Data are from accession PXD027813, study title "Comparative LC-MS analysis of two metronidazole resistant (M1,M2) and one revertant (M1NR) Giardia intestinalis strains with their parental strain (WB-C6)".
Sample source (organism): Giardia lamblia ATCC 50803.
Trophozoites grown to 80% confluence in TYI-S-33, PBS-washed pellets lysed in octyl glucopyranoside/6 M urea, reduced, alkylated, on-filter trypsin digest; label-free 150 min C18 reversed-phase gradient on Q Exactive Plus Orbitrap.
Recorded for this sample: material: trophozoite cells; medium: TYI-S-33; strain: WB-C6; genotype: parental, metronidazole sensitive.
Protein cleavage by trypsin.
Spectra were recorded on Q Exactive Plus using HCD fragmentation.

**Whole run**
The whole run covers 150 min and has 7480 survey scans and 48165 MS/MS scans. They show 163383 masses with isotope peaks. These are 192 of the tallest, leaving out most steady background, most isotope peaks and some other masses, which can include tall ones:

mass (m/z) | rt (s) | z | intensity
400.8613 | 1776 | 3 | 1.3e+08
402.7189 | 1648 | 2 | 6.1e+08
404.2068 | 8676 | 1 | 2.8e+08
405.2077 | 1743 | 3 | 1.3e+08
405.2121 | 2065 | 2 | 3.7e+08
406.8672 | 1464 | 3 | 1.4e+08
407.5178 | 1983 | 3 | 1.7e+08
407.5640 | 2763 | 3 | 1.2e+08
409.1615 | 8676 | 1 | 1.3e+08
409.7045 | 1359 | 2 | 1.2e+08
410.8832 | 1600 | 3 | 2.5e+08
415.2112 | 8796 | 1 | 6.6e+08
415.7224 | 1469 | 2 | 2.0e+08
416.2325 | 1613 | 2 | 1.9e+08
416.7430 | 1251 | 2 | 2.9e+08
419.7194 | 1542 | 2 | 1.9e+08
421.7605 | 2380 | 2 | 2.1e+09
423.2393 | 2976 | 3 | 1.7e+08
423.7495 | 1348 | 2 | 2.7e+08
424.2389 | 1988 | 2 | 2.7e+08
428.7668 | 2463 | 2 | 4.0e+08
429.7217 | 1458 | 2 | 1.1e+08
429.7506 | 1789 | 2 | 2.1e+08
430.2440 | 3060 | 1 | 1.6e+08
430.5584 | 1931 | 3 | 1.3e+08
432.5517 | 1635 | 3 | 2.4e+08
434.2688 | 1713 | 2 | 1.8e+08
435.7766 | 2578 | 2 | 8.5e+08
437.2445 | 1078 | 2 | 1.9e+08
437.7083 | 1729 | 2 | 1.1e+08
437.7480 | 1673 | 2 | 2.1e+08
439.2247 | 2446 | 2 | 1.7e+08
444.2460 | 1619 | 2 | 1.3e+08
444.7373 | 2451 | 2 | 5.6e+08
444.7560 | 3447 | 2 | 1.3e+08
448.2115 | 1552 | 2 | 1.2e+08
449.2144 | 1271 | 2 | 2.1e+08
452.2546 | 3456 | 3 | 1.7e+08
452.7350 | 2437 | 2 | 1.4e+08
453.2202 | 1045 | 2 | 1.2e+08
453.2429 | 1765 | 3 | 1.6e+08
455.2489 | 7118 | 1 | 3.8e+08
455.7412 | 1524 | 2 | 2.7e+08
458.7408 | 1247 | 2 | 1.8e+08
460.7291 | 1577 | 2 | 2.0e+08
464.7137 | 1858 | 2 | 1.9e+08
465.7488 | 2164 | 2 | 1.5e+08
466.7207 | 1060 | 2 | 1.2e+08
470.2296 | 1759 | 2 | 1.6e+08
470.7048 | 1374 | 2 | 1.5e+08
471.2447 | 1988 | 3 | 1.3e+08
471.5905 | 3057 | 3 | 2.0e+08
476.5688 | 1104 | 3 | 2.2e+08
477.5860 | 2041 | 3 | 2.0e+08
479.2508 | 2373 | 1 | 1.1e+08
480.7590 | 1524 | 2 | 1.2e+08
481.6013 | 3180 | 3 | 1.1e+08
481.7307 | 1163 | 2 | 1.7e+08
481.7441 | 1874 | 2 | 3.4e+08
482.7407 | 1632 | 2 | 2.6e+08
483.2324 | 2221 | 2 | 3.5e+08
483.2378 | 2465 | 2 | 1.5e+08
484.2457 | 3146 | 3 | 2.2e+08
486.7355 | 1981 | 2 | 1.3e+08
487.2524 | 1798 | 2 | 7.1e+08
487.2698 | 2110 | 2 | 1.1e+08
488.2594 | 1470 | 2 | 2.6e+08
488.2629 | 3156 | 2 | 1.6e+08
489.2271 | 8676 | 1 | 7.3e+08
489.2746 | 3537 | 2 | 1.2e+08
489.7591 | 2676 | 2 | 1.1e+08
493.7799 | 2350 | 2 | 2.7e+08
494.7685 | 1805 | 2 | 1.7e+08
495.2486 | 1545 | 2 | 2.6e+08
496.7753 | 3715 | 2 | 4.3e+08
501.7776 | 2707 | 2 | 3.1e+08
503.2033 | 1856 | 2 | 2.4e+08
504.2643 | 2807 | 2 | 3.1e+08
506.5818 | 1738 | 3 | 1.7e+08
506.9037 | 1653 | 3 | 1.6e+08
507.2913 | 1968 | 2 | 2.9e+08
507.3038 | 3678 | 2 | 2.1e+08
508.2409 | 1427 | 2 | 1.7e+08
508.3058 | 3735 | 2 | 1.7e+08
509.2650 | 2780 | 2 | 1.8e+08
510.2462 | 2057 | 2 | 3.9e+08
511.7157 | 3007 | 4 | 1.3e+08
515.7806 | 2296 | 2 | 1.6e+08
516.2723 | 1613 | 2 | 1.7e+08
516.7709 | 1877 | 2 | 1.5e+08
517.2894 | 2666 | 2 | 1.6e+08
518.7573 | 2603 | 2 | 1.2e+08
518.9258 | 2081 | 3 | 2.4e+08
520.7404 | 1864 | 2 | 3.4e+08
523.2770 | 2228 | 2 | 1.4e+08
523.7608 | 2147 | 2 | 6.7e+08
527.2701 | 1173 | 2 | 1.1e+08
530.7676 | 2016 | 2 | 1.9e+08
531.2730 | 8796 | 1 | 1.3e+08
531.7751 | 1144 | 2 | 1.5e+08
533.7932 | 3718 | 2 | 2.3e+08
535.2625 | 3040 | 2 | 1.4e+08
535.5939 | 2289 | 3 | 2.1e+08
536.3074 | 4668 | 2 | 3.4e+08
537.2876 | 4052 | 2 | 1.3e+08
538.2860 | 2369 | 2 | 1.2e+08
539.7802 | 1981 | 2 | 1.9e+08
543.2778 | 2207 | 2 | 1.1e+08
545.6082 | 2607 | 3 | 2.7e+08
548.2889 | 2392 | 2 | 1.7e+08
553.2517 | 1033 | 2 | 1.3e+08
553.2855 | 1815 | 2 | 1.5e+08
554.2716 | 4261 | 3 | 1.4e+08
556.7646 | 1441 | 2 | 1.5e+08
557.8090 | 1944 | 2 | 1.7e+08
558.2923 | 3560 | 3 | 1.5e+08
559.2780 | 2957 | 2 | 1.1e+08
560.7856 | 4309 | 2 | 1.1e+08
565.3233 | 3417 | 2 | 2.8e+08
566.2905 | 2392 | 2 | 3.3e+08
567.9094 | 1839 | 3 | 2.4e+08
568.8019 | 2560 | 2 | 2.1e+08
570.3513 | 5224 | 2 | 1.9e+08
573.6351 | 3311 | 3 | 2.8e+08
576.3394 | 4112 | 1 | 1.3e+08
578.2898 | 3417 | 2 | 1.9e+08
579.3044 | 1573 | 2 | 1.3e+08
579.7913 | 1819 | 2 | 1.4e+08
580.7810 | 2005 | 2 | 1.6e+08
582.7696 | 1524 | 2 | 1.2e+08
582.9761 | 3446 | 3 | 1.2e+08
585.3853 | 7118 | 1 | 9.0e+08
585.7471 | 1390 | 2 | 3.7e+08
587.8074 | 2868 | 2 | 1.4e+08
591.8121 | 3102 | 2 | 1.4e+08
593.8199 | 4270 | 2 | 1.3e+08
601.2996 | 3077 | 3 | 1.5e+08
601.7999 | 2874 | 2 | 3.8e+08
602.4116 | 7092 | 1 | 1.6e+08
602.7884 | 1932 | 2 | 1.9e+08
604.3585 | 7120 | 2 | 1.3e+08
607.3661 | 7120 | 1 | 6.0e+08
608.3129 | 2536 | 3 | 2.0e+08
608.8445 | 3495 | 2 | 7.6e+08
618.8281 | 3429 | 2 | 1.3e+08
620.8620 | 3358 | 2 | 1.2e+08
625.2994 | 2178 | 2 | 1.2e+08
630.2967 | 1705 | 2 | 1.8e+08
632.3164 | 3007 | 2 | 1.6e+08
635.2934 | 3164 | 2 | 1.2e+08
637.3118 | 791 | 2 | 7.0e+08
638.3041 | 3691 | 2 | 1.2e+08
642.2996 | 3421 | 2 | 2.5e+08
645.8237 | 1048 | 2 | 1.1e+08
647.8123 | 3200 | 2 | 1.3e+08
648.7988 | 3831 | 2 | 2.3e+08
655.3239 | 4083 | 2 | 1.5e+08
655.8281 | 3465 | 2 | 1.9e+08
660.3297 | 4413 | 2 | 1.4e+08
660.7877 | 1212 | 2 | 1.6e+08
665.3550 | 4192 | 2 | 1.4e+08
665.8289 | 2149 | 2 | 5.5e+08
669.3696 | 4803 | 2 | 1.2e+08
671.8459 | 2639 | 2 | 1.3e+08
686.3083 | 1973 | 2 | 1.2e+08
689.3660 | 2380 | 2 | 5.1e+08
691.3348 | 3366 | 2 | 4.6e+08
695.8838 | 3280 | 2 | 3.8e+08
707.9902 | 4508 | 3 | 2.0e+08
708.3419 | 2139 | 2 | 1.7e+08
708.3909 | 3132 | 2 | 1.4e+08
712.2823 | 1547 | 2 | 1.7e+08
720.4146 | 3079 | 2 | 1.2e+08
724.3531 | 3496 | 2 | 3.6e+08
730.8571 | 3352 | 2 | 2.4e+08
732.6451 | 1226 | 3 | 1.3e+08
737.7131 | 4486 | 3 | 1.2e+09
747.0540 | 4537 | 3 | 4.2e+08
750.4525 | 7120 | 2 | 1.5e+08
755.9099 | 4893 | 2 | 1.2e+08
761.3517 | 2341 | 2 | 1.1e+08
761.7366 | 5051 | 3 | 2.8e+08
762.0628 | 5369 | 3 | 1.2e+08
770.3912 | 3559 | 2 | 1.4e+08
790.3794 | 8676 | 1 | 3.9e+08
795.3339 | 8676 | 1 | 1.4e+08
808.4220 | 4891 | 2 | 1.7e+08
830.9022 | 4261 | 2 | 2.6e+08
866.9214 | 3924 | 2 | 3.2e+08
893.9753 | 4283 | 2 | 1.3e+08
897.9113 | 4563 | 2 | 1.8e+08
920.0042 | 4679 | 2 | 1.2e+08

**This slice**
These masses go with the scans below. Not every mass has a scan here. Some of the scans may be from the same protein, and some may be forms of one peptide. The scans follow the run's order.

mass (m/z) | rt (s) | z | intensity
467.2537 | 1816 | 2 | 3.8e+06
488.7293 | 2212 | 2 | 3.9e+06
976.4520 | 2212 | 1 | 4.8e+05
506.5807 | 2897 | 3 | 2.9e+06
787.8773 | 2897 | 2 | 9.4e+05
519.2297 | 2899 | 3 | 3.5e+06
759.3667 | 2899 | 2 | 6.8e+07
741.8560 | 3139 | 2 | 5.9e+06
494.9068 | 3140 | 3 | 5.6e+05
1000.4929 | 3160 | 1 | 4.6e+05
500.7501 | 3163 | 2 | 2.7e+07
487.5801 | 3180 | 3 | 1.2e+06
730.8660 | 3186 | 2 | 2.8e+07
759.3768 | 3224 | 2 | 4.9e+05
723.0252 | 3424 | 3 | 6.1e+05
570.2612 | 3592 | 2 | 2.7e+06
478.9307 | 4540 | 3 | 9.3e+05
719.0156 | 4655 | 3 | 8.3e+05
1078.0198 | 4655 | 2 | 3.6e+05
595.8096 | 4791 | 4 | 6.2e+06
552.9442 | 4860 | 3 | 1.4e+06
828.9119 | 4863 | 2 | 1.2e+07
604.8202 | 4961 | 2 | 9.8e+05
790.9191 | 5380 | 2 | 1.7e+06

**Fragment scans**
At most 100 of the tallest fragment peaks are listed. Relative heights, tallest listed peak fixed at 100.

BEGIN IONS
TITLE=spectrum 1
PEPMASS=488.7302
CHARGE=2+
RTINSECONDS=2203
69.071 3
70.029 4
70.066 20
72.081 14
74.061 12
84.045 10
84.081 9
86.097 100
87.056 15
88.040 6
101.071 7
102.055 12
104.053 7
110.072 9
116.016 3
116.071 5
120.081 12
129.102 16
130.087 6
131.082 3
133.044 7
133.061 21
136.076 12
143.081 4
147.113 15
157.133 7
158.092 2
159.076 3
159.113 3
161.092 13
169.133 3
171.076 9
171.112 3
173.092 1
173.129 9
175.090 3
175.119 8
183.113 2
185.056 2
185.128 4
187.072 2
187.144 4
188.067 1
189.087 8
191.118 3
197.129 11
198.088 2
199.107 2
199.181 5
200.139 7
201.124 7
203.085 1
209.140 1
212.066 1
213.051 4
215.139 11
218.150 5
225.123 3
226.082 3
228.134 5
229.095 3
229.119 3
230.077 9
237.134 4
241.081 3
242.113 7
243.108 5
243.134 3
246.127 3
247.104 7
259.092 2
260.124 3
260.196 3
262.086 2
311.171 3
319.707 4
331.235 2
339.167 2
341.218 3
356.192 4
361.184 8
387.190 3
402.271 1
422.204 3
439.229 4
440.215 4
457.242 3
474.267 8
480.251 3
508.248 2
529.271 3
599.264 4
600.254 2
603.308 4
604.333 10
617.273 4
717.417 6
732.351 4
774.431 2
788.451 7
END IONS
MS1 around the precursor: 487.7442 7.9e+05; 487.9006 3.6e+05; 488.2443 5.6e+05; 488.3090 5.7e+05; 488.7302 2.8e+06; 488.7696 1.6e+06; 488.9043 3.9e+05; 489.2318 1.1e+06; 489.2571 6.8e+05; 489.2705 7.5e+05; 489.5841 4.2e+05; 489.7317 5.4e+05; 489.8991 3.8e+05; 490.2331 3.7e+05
Fragment assignments: 133.061 = y1, 247.104 = y2, 243.108 = b2, 356.192 = b3, 457.242 = b4, 617.273 = b5, 229.095 = y2-H2O, 230.077 = y2-NH3, 226.082 = b2-NH3, 339.167 = b3-NH3, 439.229 = b4-H2O, 440.215 = b4-NH3, 599.264 = b5-H2O, 101.071 = a1, 74.061 = imm T, 84.045 = imm Q-NH3, 86.097 = imm L/I, 87.056 = imm N, 133.044 = imm C(cam)
Call: QNLTC(cam)INN - strong, 90%

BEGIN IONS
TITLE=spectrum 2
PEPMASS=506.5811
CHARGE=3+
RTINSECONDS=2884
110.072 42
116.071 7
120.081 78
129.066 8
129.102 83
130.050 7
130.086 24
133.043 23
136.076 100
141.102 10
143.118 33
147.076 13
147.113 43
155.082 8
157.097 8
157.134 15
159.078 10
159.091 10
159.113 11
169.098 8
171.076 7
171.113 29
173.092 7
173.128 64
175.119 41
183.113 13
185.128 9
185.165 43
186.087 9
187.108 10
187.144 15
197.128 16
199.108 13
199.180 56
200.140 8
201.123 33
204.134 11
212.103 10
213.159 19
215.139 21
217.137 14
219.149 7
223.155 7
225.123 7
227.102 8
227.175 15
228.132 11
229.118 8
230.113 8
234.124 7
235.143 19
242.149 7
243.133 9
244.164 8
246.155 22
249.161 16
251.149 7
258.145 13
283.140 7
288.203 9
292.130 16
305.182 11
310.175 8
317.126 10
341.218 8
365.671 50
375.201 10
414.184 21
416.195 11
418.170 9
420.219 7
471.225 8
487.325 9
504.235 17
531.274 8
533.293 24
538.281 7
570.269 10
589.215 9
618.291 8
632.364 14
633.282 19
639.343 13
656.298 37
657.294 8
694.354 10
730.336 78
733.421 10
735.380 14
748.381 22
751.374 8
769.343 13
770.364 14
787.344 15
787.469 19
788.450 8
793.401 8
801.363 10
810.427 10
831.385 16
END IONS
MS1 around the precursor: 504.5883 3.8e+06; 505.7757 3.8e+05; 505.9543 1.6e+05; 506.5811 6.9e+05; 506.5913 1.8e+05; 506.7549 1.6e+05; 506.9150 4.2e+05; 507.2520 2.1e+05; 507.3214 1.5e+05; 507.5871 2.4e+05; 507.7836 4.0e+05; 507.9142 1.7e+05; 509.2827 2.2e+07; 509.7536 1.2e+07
Fragment assignments: 175.119 = y1, 246.155 = y2, 375.201 = y3, 633.282 = y5, 730.336 = y6, 365.671 = y6^2, 831.385 = y7, 416.195 = y7^2, 171.113 = b2, 258.145 = b3, 570.269 = b6-H2O, 143.118 = a2, 133.043 = imm C(cam)
Call: VASLC(cam)GVTPEEEAR - very strong, 99%

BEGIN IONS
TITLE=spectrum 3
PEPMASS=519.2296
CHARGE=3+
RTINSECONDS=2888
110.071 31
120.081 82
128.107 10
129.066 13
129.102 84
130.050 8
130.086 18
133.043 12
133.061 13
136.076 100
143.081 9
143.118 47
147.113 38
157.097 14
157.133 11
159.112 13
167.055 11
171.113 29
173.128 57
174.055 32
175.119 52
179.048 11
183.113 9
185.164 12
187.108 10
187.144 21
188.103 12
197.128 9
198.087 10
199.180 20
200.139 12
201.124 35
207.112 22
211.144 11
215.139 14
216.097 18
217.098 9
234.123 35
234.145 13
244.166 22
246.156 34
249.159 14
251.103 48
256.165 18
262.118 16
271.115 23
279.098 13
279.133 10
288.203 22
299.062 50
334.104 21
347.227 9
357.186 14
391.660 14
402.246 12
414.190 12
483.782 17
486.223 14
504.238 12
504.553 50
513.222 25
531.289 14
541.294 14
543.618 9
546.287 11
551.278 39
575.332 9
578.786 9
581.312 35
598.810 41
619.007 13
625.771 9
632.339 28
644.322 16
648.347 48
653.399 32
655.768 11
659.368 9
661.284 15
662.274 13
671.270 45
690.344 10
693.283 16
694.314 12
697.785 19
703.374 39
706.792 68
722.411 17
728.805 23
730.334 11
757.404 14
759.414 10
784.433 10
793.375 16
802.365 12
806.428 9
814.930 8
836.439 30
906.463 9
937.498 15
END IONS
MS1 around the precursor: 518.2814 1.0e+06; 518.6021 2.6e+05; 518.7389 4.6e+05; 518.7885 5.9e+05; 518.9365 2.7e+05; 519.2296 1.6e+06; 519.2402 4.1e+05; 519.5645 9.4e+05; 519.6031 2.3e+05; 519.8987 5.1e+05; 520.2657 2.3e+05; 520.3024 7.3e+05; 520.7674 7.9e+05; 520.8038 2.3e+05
Fragment assignments: 175.119 = y1, 246.156 = y2, 188.103 = y3^2, 504.238 = y4, 693.283 = y12^2, 728.805 = y13^2, 171.113 = b2, 357.186 = y3-H2O, 143.118 = a2, 133.043 = imm C(cam)
Call: VASLC(cam)GVTPEEEAR with a calcium ion in place of two protons (+37.947 Da); the site is not settled - weak, 40%; alternatively another sequence or form - weak, 60%

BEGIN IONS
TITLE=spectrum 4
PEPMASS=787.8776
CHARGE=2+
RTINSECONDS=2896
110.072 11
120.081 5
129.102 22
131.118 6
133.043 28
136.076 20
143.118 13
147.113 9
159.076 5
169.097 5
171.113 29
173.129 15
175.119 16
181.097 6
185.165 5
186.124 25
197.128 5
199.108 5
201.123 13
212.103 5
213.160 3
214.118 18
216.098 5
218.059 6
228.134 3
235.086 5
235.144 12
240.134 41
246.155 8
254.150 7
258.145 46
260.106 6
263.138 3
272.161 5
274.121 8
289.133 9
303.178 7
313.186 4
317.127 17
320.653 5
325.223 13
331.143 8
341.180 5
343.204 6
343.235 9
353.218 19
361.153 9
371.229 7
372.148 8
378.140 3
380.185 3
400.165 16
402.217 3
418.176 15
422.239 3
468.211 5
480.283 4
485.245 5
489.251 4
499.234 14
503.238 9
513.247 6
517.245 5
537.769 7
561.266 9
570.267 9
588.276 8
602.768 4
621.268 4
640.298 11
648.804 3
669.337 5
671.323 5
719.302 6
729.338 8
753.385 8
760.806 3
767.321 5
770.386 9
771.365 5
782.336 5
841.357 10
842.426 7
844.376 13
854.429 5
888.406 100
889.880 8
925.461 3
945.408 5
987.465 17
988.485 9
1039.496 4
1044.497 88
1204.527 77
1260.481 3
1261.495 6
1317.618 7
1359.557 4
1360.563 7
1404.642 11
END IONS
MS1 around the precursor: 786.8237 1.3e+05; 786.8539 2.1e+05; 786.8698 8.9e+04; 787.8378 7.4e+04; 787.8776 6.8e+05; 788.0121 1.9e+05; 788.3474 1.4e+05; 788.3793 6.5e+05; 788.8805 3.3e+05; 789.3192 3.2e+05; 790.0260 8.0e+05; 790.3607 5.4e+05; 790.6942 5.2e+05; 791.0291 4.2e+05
Fragment assignments: 175.119 = y1, 246.155 = y2, 561.266 = y4, 888.406 = y7, 987.465 = y8, 1044.497 = y9, 1204.527 = y10, 602.768 = y10^2, 1317.618 = y11, 1404.642 = y12, 171.113 = b2, 258.145 = b3, 371.229 = b4, 588.276 = b6, 729.338 = y13-H2O^2, 240.134 = b3-H2O, 353.218 = b4-H2O, 513.247 = b5-H2O, 570.267 = b6-H2O, 669.337 = b7-H2O, 770.386 = b8-H2O, 143.118 = a2, 343.235 = a4, 159.076 = internal AS, 173.129 = internal SL-CO, 181.097 = internal TP-H2O, 199.108 = internal TP, 201.123 = internal SL, 218.059 = internal C(cam)G, 254.150 = internal ASL-H2O, 272.161 = internal ASL, 274.121 = internal LC(cam), 317.127 = internal C(cam)GV, 331.143 = internal LC(cam)G, 361.153 = internal SLC(cam), 418.176 = internal SLC(cam)G, 133.043 = imm C(cam)
Call: VASLC(cam)GVTPEEE(cam)AR - very weak, 35%; alternatively VASLC(cam)GVTPEE(cam)EAR - very weak, 35%; alternatively another sequence or form - very weak, 30%

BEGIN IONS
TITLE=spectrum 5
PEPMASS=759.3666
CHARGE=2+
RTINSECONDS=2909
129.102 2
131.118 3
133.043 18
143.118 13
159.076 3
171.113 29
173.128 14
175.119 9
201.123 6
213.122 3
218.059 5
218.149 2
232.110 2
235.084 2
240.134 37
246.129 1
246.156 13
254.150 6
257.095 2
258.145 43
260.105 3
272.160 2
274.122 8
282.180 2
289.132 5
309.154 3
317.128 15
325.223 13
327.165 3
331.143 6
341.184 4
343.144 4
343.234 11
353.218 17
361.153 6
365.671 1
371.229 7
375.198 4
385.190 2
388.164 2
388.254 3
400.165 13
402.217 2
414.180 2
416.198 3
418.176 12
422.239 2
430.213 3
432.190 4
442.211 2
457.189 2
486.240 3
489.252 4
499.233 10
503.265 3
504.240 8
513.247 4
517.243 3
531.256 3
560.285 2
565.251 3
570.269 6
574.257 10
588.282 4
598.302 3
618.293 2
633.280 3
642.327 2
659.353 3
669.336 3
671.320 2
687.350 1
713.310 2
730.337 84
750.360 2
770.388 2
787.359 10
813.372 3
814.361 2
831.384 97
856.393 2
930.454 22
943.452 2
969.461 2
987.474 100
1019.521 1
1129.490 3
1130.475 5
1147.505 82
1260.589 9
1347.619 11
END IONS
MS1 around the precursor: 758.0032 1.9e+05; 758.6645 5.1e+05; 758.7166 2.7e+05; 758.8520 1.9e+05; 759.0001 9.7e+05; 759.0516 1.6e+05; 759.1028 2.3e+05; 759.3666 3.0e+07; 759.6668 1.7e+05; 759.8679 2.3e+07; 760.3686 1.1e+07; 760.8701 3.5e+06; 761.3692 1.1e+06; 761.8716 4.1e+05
The same neutral mass as scan 2, in a different charge state and at about the same time. The peaks in common include that scan's b3, y1, y2, y3, y5, y6, y7 and y7^2.
Fragment assignments: 175.119 = y1, 246.156 = y2, 375.198 = y3, 504.240 = y4, 633.280 = y5, 730.337 = y6, 831.384 = y7, 416.198 = y7^2, 930.454 = y8, 987.474 = y9, 1147.505 = y10, 574.257 = y10^2, 1260.589 = y11, 1347.619 = y12, 171.113 = b2, 258.145 = b3, 371.229 = b4, 531.256 = b5, 588.282 = b6, 687.350 = b7, 713.310 = y6-NH3, 813.372 = y7-H2O, 814.361 = y7-NH3, 969.461 = y9-H2O, 1129.490 = y10-H2O, 1130.475 = y10-NH3, 565.251 = y10-H2O^2, 240.134 = b3-H2O, 353.218 = b4-H2O, 513.247 = b5-H2O, 570.269 = b6-H2O, 669.336 = b7-H2O, 770.388 = b8-H2O, 143.118 = a2, 343.234 = a4, 503.265 = a5, 560.285 = a6, 659.353 = a7, 750.360 = precursor-H2O^2, 159.076 = internal AS, 173.128 = internal SL-CO, 201.123 = internal SL, 218.059 = internal C(cam)G, 246.129 = internal LC(cam)-CO, 254.150 = internal ASL-H2O, 272.160 = internal ASL, 274.122 = internal LC(cam), 317.128 = internal C(cam)GV, 331.143 = internal LC(cam)G, 343.144 = internal SLC(cam)-H2O, 361.153 = internal SLC(cam), 418.176 = internal SLC(cam)G, 430.213 = internal LC(cam)GV, 432.190 = internal ASLC(cam), 457.189 = internal TPEE, 133.043 = imm C(cam)
Call: VASLC(cam)GVTPEEEAR - very strong, 99%

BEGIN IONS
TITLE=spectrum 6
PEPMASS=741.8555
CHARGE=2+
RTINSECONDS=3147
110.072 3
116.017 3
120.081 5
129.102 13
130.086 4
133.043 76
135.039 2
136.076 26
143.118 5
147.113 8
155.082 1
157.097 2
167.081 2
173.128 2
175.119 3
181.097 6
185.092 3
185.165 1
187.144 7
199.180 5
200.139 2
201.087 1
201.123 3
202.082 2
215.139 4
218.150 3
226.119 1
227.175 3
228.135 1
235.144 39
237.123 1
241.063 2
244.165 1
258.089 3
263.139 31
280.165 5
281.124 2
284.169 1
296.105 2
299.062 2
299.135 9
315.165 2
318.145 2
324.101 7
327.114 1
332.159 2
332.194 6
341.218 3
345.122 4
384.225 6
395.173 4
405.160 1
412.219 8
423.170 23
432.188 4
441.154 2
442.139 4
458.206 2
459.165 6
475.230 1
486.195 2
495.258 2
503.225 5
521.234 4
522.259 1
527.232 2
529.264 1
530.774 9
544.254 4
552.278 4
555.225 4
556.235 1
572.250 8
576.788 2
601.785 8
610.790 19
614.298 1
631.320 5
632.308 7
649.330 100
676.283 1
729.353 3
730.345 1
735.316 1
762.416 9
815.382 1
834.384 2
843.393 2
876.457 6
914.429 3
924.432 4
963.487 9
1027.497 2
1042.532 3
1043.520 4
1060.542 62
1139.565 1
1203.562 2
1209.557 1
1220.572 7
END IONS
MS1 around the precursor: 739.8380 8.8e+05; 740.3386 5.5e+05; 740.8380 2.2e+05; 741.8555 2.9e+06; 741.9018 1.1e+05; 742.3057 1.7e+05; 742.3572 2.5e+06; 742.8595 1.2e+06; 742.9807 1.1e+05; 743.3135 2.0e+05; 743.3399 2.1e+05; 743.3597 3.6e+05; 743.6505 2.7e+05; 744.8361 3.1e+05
Fragment assignments: 147.113 = y1, 218.150 = y2, 332.194 = y3, 495.258 = y4, 552.278 = y5, 649.330 = y6, 762.416 = y7, 876.457 = y8, 963.487 = y9, 1060.542 = y10, 530.774 = y10^2, 1220.572 = y11, 610.790 = y11^2, 263.139 = b2, 423.170 = b3, 834.384 = b7, 129.102 = y1-H2O, 130.086 = y1-NH3, 200.139 = y2-H2O, 201.123 = y2-NH3, 315.165 = y3-NH3, 632.308 = y6-NH3, 1042.532 = y10-H2O, 1043.520 = y10-NH3, 522.259 = y10-NH3^2, 601.785 = y11-H2O^2, 405.160 = b3-H2O, 235.144 = a2, 395.173 = a3, 155.082 = internal PG, 157.097 = internal PS-CO, 167.081 = internal PS-H2O, 185.092 = internal PS, 202.082 = internal SN, 228.135 = internal NI, 258.089 = internal C(cam)P, 281.124 = internal PSN-H2O, 296.105 = internal YC(cam)-CO, 299.135 = internal PSN, 318.145 = internal PGY, 324.101 = internal YC(cam), 327.114 = internal C(cam)PS-H2O, 345.122 = internal C(cam)PS, 412.219 = internal PSNI, 432.188 = internal PGYN, 459.165 = internal C(cam)PSN, 503.225 = internal PGYNA, 133.043 = imm C(cam), 136.076 = imm Y
Call: VYC(cam)PSNIPGYNAK - very strong, 99%

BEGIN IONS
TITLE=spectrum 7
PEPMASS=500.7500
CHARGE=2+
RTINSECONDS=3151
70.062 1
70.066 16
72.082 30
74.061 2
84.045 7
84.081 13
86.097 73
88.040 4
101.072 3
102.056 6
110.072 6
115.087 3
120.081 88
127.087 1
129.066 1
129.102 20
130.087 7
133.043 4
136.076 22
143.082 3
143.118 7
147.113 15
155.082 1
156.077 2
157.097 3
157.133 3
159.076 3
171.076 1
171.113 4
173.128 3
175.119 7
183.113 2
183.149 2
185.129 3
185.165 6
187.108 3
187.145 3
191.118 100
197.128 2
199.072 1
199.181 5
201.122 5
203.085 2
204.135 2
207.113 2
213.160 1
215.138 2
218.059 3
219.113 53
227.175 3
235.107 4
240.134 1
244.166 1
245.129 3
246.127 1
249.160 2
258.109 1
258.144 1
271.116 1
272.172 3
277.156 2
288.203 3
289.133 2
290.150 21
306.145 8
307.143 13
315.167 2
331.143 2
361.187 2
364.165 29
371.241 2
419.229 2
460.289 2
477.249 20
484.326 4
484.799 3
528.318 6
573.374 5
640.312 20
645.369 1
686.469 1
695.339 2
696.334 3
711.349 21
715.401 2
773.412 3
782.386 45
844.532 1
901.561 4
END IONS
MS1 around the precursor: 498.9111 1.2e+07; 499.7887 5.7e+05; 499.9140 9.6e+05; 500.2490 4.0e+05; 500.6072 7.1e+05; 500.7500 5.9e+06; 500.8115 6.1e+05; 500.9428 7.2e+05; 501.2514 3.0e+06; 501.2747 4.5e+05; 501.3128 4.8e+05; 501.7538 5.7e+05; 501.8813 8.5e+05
Fragment assignments: 147.113 = y1, 307.143 = y2, 364.165 = y3, 477.249 = y4, 640.312 = y5, 711.349 = y6, 782.386 = y7, 219.113 = b2, 290.150 = b3, 361.187 = b4, 129.102 = y1-H2O, 130.087 = y1-NH3, 289.133 = y2-H2O, 191.118 = a2, 115.087 = internal AA-CO, 143.082 = internal AA, 143.118 = internal LG-CO, 171.113 = internal LG, 207.113 = internal AY-CO, 218.059 = internal GC(cam), 235.107 = internal AY, 249.160 = internal YL-CO, 277.156 = internal YL, 306.145 = internal AAY, 331.143 = internal LGC(cam), 419.229 = internal AAYL, 84.081 = imm K-NH3, 86.097 = imm L/I, 120.081 = imm F, 133.043 = imm C(cam), 136.076 = imm Y
Call: AFAAYLGC(cam)K - very strong, 99%

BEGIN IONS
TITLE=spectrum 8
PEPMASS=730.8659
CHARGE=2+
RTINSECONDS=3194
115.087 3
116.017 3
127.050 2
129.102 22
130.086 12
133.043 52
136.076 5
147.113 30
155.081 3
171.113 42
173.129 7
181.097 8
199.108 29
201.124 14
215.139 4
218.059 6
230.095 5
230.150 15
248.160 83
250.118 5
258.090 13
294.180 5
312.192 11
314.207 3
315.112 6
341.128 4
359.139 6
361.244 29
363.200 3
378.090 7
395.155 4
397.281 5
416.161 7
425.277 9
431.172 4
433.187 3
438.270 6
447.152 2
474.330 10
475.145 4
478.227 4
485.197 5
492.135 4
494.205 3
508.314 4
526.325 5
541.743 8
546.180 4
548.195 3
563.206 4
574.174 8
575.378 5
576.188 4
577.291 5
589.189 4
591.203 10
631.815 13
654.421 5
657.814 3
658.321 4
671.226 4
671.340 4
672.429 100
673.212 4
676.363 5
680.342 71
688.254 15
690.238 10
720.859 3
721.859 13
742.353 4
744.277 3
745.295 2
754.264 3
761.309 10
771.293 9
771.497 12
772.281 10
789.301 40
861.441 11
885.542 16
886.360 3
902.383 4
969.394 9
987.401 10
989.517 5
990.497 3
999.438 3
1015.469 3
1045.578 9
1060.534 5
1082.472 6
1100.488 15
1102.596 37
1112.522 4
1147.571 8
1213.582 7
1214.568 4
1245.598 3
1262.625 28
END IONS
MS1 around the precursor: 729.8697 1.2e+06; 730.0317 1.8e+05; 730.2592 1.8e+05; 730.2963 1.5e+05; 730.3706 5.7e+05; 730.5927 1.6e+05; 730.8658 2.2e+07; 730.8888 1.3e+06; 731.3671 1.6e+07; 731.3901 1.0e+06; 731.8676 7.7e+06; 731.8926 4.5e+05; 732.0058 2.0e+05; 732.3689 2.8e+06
Fragment assignments: 147.113 = y1, 248.160 = y2, 361.244 = y3, 474.330 = y4, 575.378 = y5, 672.429 = y6, 771.497 = y7, 885.542 = y8, 1045.578 = y9, 1102.596 = y10, 1262.625 = y11, 631.815 = y11^2, 680.342 = y12^2, 199.108 = b2, 359.139 = b3, 416.161 = b4, 576.188 = b5, 690.238 = b6, 789.301 = b7, 886.360 = b8, 987.401 = b9, 1100.488 = b10, 1213.582 = b11, 129.102 = y1-H2O, 130.086 = y1-NH3, 230.150 = y2-H2O, 654.421 = y6-H2O, 1245.598 = y11-NH3, 671.340 = y12-H2O^2, 181.097 = b2-H2O, 341.128 = b3-H2O, 673.212 = b6-NH3, 771.293 = b7-H2O, 772.281 = b7-NH3, 969.394 = b9-H2O, 1082.472 = b10-H2O, 171.113 = a2, 548.195 = a5, 761.309 = a7, 721.859 = precursor-H2O^2, 215.139 = internal TL, 218.059 = internal C(cam)G, 230.095 = internal PC(cam)-CO, 258.090 = internal PC(cam), 294.180 = internal PTL-H2O, 312.192 = internal PTL, 315.112 = internal PC(cam)G, 378.090 = internal C(cam)GC(cam), 425.277 = internal PTLI, 431.172 = internal GC(cam)NV, 475.145 = internal PC(cam)GC(cam), 492.135 = internal C(cam)GC(cam)N, 526.325 = internal PTLIT, 589.189 = internal PC(cam)GC(cam)N, 688.254 = internal PC(cam)GC(cam)NV, 133.043 = imm C(cam)
Call: TPC(cam)GC(cam)NVPTLITK - very strong, 99%

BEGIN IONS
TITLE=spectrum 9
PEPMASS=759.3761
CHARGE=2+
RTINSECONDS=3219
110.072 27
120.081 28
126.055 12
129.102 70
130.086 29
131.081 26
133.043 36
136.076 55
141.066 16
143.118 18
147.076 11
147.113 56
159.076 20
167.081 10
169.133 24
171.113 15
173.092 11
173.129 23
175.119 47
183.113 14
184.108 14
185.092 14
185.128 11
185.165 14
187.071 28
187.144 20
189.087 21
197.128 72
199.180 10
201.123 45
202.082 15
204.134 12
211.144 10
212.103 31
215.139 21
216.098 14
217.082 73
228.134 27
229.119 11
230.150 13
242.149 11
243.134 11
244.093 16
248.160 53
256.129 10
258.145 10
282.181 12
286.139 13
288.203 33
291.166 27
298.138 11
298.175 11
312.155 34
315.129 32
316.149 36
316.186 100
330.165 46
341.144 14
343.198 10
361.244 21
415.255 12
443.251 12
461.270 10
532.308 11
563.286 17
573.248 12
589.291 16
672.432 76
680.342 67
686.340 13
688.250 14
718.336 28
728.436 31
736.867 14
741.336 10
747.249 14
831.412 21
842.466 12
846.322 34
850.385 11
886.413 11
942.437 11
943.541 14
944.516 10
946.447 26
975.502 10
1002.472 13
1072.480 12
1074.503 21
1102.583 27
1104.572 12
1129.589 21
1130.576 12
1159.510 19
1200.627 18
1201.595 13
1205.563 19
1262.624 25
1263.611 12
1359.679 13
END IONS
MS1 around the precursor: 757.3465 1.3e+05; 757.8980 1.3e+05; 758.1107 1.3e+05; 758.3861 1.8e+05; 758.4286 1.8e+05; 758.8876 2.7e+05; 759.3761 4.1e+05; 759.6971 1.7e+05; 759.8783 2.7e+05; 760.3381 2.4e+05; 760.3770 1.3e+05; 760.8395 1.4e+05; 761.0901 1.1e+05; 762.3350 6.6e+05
Against scan 8, this peptide measures about 57.02 Da heavier. Recurring here: that scan's y1, y2, y3, y6, y10, y11 and y12^2. Moved by the same mass: that scan's b2 to 256.129, b6 to 747.249, b7 to 846.322.
Fragment assignments: 147.113 = y1, 248.160 = y2, 361.244 = y3, 672.432 = y6, 1102.583 = y10, 1262.624 = y11, 1359.679 = y12, 680.342 = y12^2, 159.076 = b1, 256.129 = b2, 747.249 = b6, 846.322 = b7, 129.102 = y1-H2O, 130.086 = y1-NH3, 230.150 = y2-H2O, 131.081 = a1, 228.134 = a2, 298.175 = internal VPT, 688.250 = internal PC(cam)GC(cam)NV, 133.043 = imm C(cam)
Call: (cam)-TPC(cam)GC(cam)NVPTLITK - strong, 90%

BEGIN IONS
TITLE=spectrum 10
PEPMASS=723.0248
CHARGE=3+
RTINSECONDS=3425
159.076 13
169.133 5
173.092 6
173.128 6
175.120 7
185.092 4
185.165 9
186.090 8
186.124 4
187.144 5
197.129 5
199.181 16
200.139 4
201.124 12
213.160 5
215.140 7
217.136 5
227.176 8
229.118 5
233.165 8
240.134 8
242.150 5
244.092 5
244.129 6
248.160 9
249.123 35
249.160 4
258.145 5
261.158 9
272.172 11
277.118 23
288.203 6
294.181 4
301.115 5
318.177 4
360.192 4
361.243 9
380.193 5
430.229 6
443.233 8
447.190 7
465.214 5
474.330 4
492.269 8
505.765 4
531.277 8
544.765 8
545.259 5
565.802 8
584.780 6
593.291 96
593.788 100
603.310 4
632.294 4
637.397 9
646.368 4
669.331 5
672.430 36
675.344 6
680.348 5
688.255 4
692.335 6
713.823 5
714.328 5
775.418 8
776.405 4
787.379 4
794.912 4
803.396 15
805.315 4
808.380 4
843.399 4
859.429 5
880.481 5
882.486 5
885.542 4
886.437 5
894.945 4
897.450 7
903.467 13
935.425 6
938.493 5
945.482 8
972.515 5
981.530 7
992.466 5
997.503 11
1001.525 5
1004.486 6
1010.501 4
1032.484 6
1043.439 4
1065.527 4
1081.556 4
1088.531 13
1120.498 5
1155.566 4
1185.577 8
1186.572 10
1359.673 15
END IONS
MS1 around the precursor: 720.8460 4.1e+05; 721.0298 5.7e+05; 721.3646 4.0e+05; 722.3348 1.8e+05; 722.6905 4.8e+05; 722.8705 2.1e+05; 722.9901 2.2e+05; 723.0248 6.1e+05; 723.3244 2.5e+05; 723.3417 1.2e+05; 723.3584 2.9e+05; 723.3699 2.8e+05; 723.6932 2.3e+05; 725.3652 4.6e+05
Fragment assignments: 248.160 = y2, 361.243 = y3, 474.330 = y4, 672.430 = y6, 885.542 = y8, 1359.673 = y12, 680.348 = y12^2, 794.912 = y14^2, 859.429 = y15^2, 894.945 = y16^2, 945.482 = y17^2, 277.118 = b2, 886.437 = b8-H2O, 249.123 = a2
Call: FETAEKTPC(cam)GC(cam)NVPTLITK at M+1 - very strong, 99%

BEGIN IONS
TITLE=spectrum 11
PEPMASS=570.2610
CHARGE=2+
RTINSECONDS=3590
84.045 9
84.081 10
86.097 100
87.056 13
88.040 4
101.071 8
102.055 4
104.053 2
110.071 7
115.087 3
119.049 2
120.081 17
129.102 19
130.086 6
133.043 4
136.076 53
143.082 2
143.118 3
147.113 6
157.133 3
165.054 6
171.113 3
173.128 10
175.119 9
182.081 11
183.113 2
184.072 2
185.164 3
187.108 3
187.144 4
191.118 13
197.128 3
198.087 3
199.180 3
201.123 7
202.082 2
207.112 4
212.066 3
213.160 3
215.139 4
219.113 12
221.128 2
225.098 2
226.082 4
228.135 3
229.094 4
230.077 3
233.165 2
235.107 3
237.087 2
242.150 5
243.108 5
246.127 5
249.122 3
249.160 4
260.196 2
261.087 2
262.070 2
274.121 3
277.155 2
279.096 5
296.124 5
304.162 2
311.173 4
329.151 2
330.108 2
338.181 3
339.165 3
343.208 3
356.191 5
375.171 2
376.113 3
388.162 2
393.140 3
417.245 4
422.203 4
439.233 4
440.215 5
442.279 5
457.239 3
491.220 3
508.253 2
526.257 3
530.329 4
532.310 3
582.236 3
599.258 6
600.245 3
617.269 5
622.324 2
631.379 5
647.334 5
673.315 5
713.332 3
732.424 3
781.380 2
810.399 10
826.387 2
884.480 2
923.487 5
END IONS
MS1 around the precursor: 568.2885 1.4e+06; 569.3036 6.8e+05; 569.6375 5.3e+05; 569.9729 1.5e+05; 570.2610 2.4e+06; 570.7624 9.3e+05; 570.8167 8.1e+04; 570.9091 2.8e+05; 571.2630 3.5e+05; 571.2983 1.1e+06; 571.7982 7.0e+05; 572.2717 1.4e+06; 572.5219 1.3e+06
Against scan 1, the neutral mass is about 163.06 Da heavier. Recurring here: that scan's b2, b3, b4 and b5. Moved by the same mass: that scan's y1 to 296.124 (y2 here).
Fragment assignments: 182.081 = y1, 296.124 = y2, 243.108 = b2, 356.191 = b3, 457.239 = b4, 617.269 = b5, 279.096 = y2-NH3, 393.140 = y3-NH3, 225.098 = b2-H2O, 226.082 = b2-NH3, 338.181 = b3-H2O, 339.165 = b3-NH3, 439.233 = b4-H2O, 440.215 = b4-NH3, 599.258 = b5-H2O, 600.245 = b5-NH3, 713.332 = b6-NH3, 826.387 = b7-H2O, 101.071 = a1, 187.144 = internal LT-CO, 197.128 = internal LT-H2O, 215.139 = internal LT, 228.135 = internal NL, 229.094 = internal NN, 246.127 = internal C(cam)I-CO, 274.121 = internal C(cam)I, 375.171 = internal LTC(cam), 388.162 = internal C(cam)IN, 84.045 = imm Q-NH3, 86.097 = imm L/I, 87.056 = imm N, 133.043 = imm C(cam), 136.076 = imm Y
Call: QNLTC(cam)INNY - very strong, 99%

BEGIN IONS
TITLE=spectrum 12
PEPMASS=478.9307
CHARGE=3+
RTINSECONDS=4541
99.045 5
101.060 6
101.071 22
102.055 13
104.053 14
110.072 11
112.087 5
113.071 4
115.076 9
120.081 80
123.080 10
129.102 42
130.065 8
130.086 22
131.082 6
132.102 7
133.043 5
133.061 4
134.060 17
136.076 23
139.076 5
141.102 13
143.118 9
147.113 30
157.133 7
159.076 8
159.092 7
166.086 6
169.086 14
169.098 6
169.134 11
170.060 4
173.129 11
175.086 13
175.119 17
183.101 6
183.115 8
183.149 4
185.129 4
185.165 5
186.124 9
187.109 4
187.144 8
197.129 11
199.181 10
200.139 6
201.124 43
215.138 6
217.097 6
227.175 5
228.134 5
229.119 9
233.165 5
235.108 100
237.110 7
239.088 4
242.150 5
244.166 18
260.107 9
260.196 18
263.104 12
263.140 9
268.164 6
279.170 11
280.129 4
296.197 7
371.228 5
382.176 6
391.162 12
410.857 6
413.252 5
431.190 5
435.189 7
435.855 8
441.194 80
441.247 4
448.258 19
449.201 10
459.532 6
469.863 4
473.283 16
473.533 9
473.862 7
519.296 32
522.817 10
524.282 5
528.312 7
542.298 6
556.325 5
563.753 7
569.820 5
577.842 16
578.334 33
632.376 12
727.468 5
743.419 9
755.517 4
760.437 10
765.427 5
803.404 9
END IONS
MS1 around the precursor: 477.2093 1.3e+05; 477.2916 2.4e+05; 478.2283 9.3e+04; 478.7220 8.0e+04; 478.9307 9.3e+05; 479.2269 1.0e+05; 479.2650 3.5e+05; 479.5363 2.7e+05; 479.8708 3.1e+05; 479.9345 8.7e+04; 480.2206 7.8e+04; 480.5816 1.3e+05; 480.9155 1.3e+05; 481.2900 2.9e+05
Fragment assignments: 147.113 = y1, 260.196 = y2, 448.258 = y4, 519.296 = y5, 632.376 = y6, 760.437 = y7, 473.283 = y8^2, 522.817 = y9^2, 263.104 = b2, 391.162 = b3, 803.404 = b6, 129.102 = y1-H2O, 130.086 = y1-NH3, 743.419 = y7-NH3, 578.334 = y10-NH3^2, 235.108 = a2, 242.150 = internal IAG, 260.107 = internal AGM, 413.252 = internal QVK(cam), 101.071 = imm Q, 104.053 = imm M, 120.081 = imm F
Call: DFQVK(cam)QIAGMLK - strong, 90%

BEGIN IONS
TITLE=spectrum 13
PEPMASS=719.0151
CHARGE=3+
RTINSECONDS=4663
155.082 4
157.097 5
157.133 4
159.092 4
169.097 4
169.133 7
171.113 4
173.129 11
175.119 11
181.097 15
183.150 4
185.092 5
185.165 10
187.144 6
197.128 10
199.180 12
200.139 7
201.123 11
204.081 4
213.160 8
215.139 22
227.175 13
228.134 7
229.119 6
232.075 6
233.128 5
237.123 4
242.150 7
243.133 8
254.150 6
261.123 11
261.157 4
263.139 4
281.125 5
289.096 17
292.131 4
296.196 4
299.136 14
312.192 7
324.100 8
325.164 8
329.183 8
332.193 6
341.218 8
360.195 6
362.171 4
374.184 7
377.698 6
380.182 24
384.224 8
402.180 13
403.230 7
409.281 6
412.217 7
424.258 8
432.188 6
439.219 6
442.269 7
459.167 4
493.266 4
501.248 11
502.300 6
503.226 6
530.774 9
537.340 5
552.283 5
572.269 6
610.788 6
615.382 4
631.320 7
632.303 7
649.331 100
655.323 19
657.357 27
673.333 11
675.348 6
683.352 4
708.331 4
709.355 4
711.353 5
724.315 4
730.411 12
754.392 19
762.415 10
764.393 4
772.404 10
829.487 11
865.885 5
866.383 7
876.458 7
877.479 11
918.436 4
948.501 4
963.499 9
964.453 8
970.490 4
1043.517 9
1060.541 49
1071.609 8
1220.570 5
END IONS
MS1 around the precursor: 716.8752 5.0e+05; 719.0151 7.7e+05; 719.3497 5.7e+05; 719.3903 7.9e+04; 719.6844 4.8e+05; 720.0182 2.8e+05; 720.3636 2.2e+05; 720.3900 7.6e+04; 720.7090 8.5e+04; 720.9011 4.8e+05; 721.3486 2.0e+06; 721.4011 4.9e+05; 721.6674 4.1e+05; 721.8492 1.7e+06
Compared with scan 6, the neutral mass is about 672.33 Da heavier. The peaks in common include scan 6's y6, y7, y8, y9, y10, y10^2, y11 and y11^2.
Fragment assignments: 332.193 = y3, 552.283 = y5, 649.331 = y6, 762.415 = y7, 876.458 = y8, 963.499 = y9, 1060.541 = y10, 530.774 = y10^2, 1220.570 = y11, 610.788 = y11^2, 232.075 = b2, 289.096 = b3, 402.180 = b4, 501.248 = b5, 673.333 = b7, 772.404 = b8, 200.139 = y2-H2O, 201.123 = y2-NH3, 632.303 = y6-NH3, 1043.517 = y10-NH3, 655.323 = b7-H2O, 754.392 = b8-H2O, 204.081 = a2, 374.184 = a4, 242.150 = internal AGL, 281.125 = internal PSN-H2O, 299.136 = internal PSN, 341.218 = internal AGLV, 412.217 = internal PSNI, 432.188 = internal PGYN, 459.167 = internal C(cam)PSN, 503.226 = internal PGYNA
Call: C(cam)AGLVATVYC(cam)PSNIPGYNAK - very strong, 99%

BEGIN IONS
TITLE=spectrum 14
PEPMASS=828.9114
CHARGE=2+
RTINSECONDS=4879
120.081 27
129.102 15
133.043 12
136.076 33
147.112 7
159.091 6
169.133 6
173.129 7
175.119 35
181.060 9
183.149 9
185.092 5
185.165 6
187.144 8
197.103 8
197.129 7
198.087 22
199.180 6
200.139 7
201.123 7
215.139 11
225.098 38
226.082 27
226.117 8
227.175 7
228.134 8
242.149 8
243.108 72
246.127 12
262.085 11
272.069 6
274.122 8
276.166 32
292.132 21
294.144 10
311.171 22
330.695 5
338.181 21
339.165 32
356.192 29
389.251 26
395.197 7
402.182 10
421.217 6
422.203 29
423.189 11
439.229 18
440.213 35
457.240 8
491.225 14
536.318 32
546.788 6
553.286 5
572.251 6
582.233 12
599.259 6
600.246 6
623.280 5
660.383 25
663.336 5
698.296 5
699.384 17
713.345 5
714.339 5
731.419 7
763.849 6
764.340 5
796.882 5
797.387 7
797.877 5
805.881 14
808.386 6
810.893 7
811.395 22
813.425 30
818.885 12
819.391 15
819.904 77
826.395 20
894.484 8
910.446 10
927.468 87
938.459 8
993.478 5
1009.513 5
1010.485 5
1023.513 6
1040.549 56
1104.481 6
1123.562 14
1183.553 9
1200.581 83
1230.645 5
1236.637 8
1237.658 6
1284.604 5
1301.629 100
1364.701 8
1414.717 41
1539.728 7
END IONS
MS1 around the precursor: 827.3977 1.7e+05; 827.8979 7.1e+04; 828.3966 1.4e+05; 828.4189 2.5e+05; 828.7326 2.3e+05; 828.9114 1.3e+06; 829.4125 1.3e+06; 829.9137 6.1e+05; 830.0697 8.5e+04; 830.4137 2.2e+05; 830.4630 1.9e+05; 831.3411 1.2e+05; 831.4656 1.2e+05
Against scan 11, this peptide measures about 517.30 Da heavier. The peaks in common include that scan's b2, b3 and b4. Moved by the same mass: that scan's y1 to 699.384 (y5 here), y2 to 813.425 (y6 here).
Fragment assignments: 175.119 = y1, 276.166 = y2, 389.251 = y3, 536.318 = y4, 699.384 = y5, 813.425 = y6, 927.468 = y7, 1040.549 = y8, 1200.581 = y9, 1301.629 = y10, 1414.717 = y11, 243.108 = b2, 356.192 = b3, 457.240 = b4, 910.446 = y7-NH3, 1183.553 = y9-NH3, 1284.604 = y10-NH3, 225.098 = b2-H2O, 226.082 = b2-NH3, 338.181 = b3-H2O, 339.165 = b3-NH3, 439.229 = b4-H2O, 440.213 = b4-NH3, 599.259 = b5-H2O, 600.246 = b5-NH3, 826.395 = b7-H2O, 1104.481 = b9-NH3, 819.904 = precursor-H2O^2, 187.144 = internal LT-CO, 197.129 = internal LT-H2O, 200.139 = internal NL-CO, 215.139 = internal LT, 228.134 = internal NL, 246.127 = internal C(cam)I-CO, 262.085 = internal TC(cam), 274.122 = internal C(cam)I, 120.081 = imm F, 133.043 = imm C(cam), 136.076 = imm Y
Call: QNLTC(cam)INNYFLTR - very strong, 99%

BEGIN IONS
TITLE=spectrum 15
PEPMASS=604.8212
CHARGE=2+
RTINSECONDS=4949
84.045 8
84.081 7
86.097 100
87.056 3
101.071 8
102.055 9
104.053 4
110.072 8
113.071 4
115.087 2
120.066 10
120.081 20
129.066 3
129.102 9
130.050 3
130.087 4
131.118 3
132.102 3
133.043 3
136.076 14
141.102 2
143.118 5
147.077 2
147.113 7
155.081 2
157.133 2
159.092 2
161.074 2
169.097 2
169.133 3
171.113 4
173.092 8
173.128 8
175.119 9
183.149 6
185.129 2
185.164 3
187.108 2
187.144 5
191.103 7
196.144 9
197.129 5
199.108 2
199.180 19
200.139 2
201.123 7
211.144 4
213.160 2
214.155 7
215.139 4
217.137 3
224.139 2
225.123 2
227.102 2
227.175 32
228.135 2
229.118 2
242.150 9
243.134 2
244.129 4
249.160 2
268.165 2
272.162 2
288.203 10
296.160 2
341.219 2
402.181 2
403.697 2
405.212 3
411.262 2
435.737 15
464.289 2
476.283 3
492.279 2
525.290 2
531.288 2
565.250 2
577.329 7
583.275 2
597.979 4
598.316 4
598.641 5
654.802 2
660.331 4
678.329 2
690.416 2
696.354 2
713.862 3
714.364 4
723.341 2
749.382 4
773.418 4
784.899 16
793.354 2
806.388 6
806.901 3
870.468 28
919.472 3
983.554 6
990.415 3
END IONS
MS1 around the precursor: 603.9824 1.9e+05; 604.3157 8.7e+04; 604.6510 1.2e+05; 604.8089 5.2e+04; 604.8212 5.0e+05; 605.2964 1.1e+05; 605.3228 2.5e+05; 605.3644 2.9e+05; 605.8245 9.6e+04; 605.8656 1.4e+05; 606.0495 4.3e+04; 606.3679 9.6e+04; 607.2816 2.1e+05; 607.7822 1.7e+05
Fragment assignments: 120.066 = y1, 191.103 = y2, 242.150 = b2, 405.212 = b3, 678.329 = b5, 806.388 = b7, 919.472 = b8, 102.055 = y1-H2O, 173.092 = y2-H2O, 272.162 = y3-H2O, 224.139 = b2-H2O, 225.123 = b2-NH3, 214.155 = a2, 341.219 = internal AGLV, 402.181 = internal LC(cam)AG, 84.045 = imm Q-NH3, 86.097 = imm L/I, 101.071 = imm Q, 133.043 = imm C(cam), 136.076 = imm Y
Call: IQYLC(cam)AGLVAT - strong, 90%

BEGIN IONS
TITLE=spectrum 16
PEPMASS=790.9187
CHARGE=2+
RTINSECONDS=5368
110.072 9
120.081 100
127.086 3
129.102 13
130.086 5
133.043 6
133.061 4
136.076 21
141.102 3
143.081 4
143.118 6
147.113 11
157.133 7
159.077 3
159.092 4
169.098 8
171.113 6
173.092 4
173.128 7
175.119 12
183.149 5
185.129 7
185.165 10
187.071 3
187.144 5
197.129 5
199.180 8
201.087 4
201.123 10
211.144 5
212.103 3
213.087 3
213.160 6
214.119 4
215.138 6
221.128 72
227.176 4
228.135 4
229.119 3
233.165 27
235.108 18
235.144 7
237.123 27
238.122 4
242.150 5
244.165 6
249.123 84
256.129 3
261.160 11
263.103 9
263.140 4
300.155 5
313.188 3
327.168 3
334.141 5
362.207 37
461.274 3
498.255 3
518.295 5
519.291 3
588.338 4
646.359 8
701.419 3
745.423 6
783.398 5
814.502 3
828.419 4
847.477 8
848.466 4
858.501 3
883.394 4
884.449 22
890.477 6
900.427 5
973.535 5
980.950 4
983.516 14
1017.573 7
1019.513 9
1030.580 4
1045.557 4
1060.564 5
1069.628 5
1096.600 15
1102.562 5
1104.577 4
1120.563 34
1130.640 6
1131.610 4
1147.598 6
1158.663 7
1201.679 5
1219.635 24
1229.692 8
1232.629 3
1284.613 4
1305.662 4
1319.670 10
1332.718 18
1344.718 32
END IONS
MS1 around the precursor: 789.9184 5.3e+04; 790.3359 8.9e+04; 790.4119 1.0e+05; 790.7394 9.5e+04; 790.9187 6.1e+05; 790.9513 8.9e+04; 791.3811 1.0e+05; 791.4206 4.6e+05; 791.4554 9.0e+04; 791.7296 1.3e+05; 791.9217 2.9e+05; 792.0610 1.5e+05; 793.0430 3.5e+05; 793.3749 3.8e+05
Fragment assignments: 237.123 = y2, 890.477 = y8, 1019.513 = y9, 1120.563 = y10, 1219.635 = y11, 1332.718 = y12, 249.123 = b2, 362.207 = b3, 461.274 = b4, 847.477 = b7, 1045.557 = b9, 1158.663 = b10, 1229.692 = b11, 1344.718 = b12, 334.141 = y3-H2O, 1102.562 = y10-H2O, 221.128 = a2, 1017.573 = a9, 157.133 = internal IA-CO, 159.077 = internal AD-CO, 173.128 = internal VT-CO, 185.129 = internal IA, 185.165 = internal LV-CO, 187.071 = internal AD, 187.144 = internal TI-CO, 197.129 = internal TI-H2O, 201.123 = internal VT, 213.160 = internal LV, 215.138 = internal TI, 233.165 = internal FL-CO, 235.108 = internal DF-CO, 261.160 = internal FL, 263.103 = internal DF, 300.155 = internal IAD, 498.255 = internal PTIAD, 120.081 = imm F
Call: TFLVTERPTIADFA - very strong, 99%

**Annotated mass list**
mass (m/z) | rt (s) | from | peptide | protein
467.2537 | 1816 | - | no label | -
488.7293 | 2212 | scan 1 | QNLTC(cam)INN | Elongation factor 1-gamma (A8BFR0)
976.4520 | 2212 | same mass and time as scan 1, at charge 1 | QNLTC(cam)INN | Elongation factor 1-gamma (A8BFR0)
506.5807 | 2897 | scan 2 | VASLC(cam)GVTPEEEAR | Elongation factor 1-gamma (A8BFR0)
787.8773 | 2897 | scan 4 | VASLC(cam)GVTPEEE(cam)AR (only a guess) | Elongation factor 1-gamma (A8BFR0), if the peptide is right
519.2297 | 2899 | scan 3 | VASLC(cam)GVTPEEEAR with a calcium ion in place of two protons (+37.947 Da) (unlocalised) (only a guess) | Elongation factor 1-gamma (A8BFR0), if the peptide is right
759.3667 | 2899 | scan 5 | VASLC(cam)GVTPEEEAR | Elongation factor 1-gamma (A8BFR0)
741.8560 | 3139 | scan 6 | VYC(cam)PSNIPGYNAK | Elongation factor 1-gamma (A8BFR0)
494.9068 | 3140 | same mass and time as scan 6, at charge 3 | VYC(cam)PSNIPGYNAK | Elongation factor 1-gamma (A8BFR0)
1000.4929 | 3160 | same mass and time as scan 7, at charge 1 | AFAAYLGC(cam)K | Elongation factor 1-gamma (A8BFR0)
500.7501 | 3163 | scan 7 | AFAAYLGC(cam)K | Elongation factor 1-gamma (A8BFR0)
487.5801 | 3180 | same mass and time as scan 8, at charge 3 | TPC(cam)GC(cam)NVPTLITK | Elongation factor 1-gamma (A8BFR0)
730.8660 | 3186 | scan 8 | TPC(cam)GC(cam)NVPTLITK | Elongation factor 1-gamma (A8BFR0)
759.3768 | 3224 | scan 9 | (cam)-TPC(cam)GC(cam)NVPTLITK | Elongation factor 1-gamma (A8BFR0)
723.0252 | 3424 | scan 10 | FETAEKTPC(cam)GC(cam)NVPTLITK at M+1 | Elongation factor 1-gamma (A8BFR0)
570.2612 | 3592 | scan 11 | QNLTC(cam)INNY | Elongation factor 1-gamma (A8BFR0)
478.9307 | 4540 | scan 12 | DFQVK(cam)QIAGMLK | Elongation factor 1-gamma (A8BFR0)
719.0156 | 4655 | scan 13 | C(cam)AGLVATVYC(cam)PSNIPGYNAK | Elongation factor 1-gamma (A8BFR0)
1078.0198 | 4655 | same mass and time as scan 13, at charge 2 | C(cam)AGLVATVYC(cam)PSNIPGYNAK | Elongation factor 1-gamma (A8BFR0)
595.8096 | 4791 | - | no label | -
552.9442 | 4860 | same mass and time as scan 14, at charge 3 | QNLTC(cam)INNYFLTR | Elongation factor 1-gamma (A8BFR0)
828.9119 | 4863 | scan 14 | QNLTC(cam)INNYFLTR | Elongation factor 1-gamma (A8BFR0)
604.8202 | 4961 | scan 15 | IQYLC(cam)AGLVAT | Elongation factor 1-gamma (A8BFR0)
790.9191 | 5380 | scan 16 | TFLVTERPTIADFA | Elongation factor 1-gamma (A8BFR0)

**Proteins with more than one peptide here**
- Scans 1, 2, 5, 6, 7, 8, 9, 10, 11, 12, 13, 14, 15 and 16: 12 peptides of Elongation factor 1-gamma (GL50803_0012102, A8BFR0). These scans cover residues 15-54, 63-76, 87-110 and 121-147 of its 402 residues. Scans 3 and 4 may belong here too.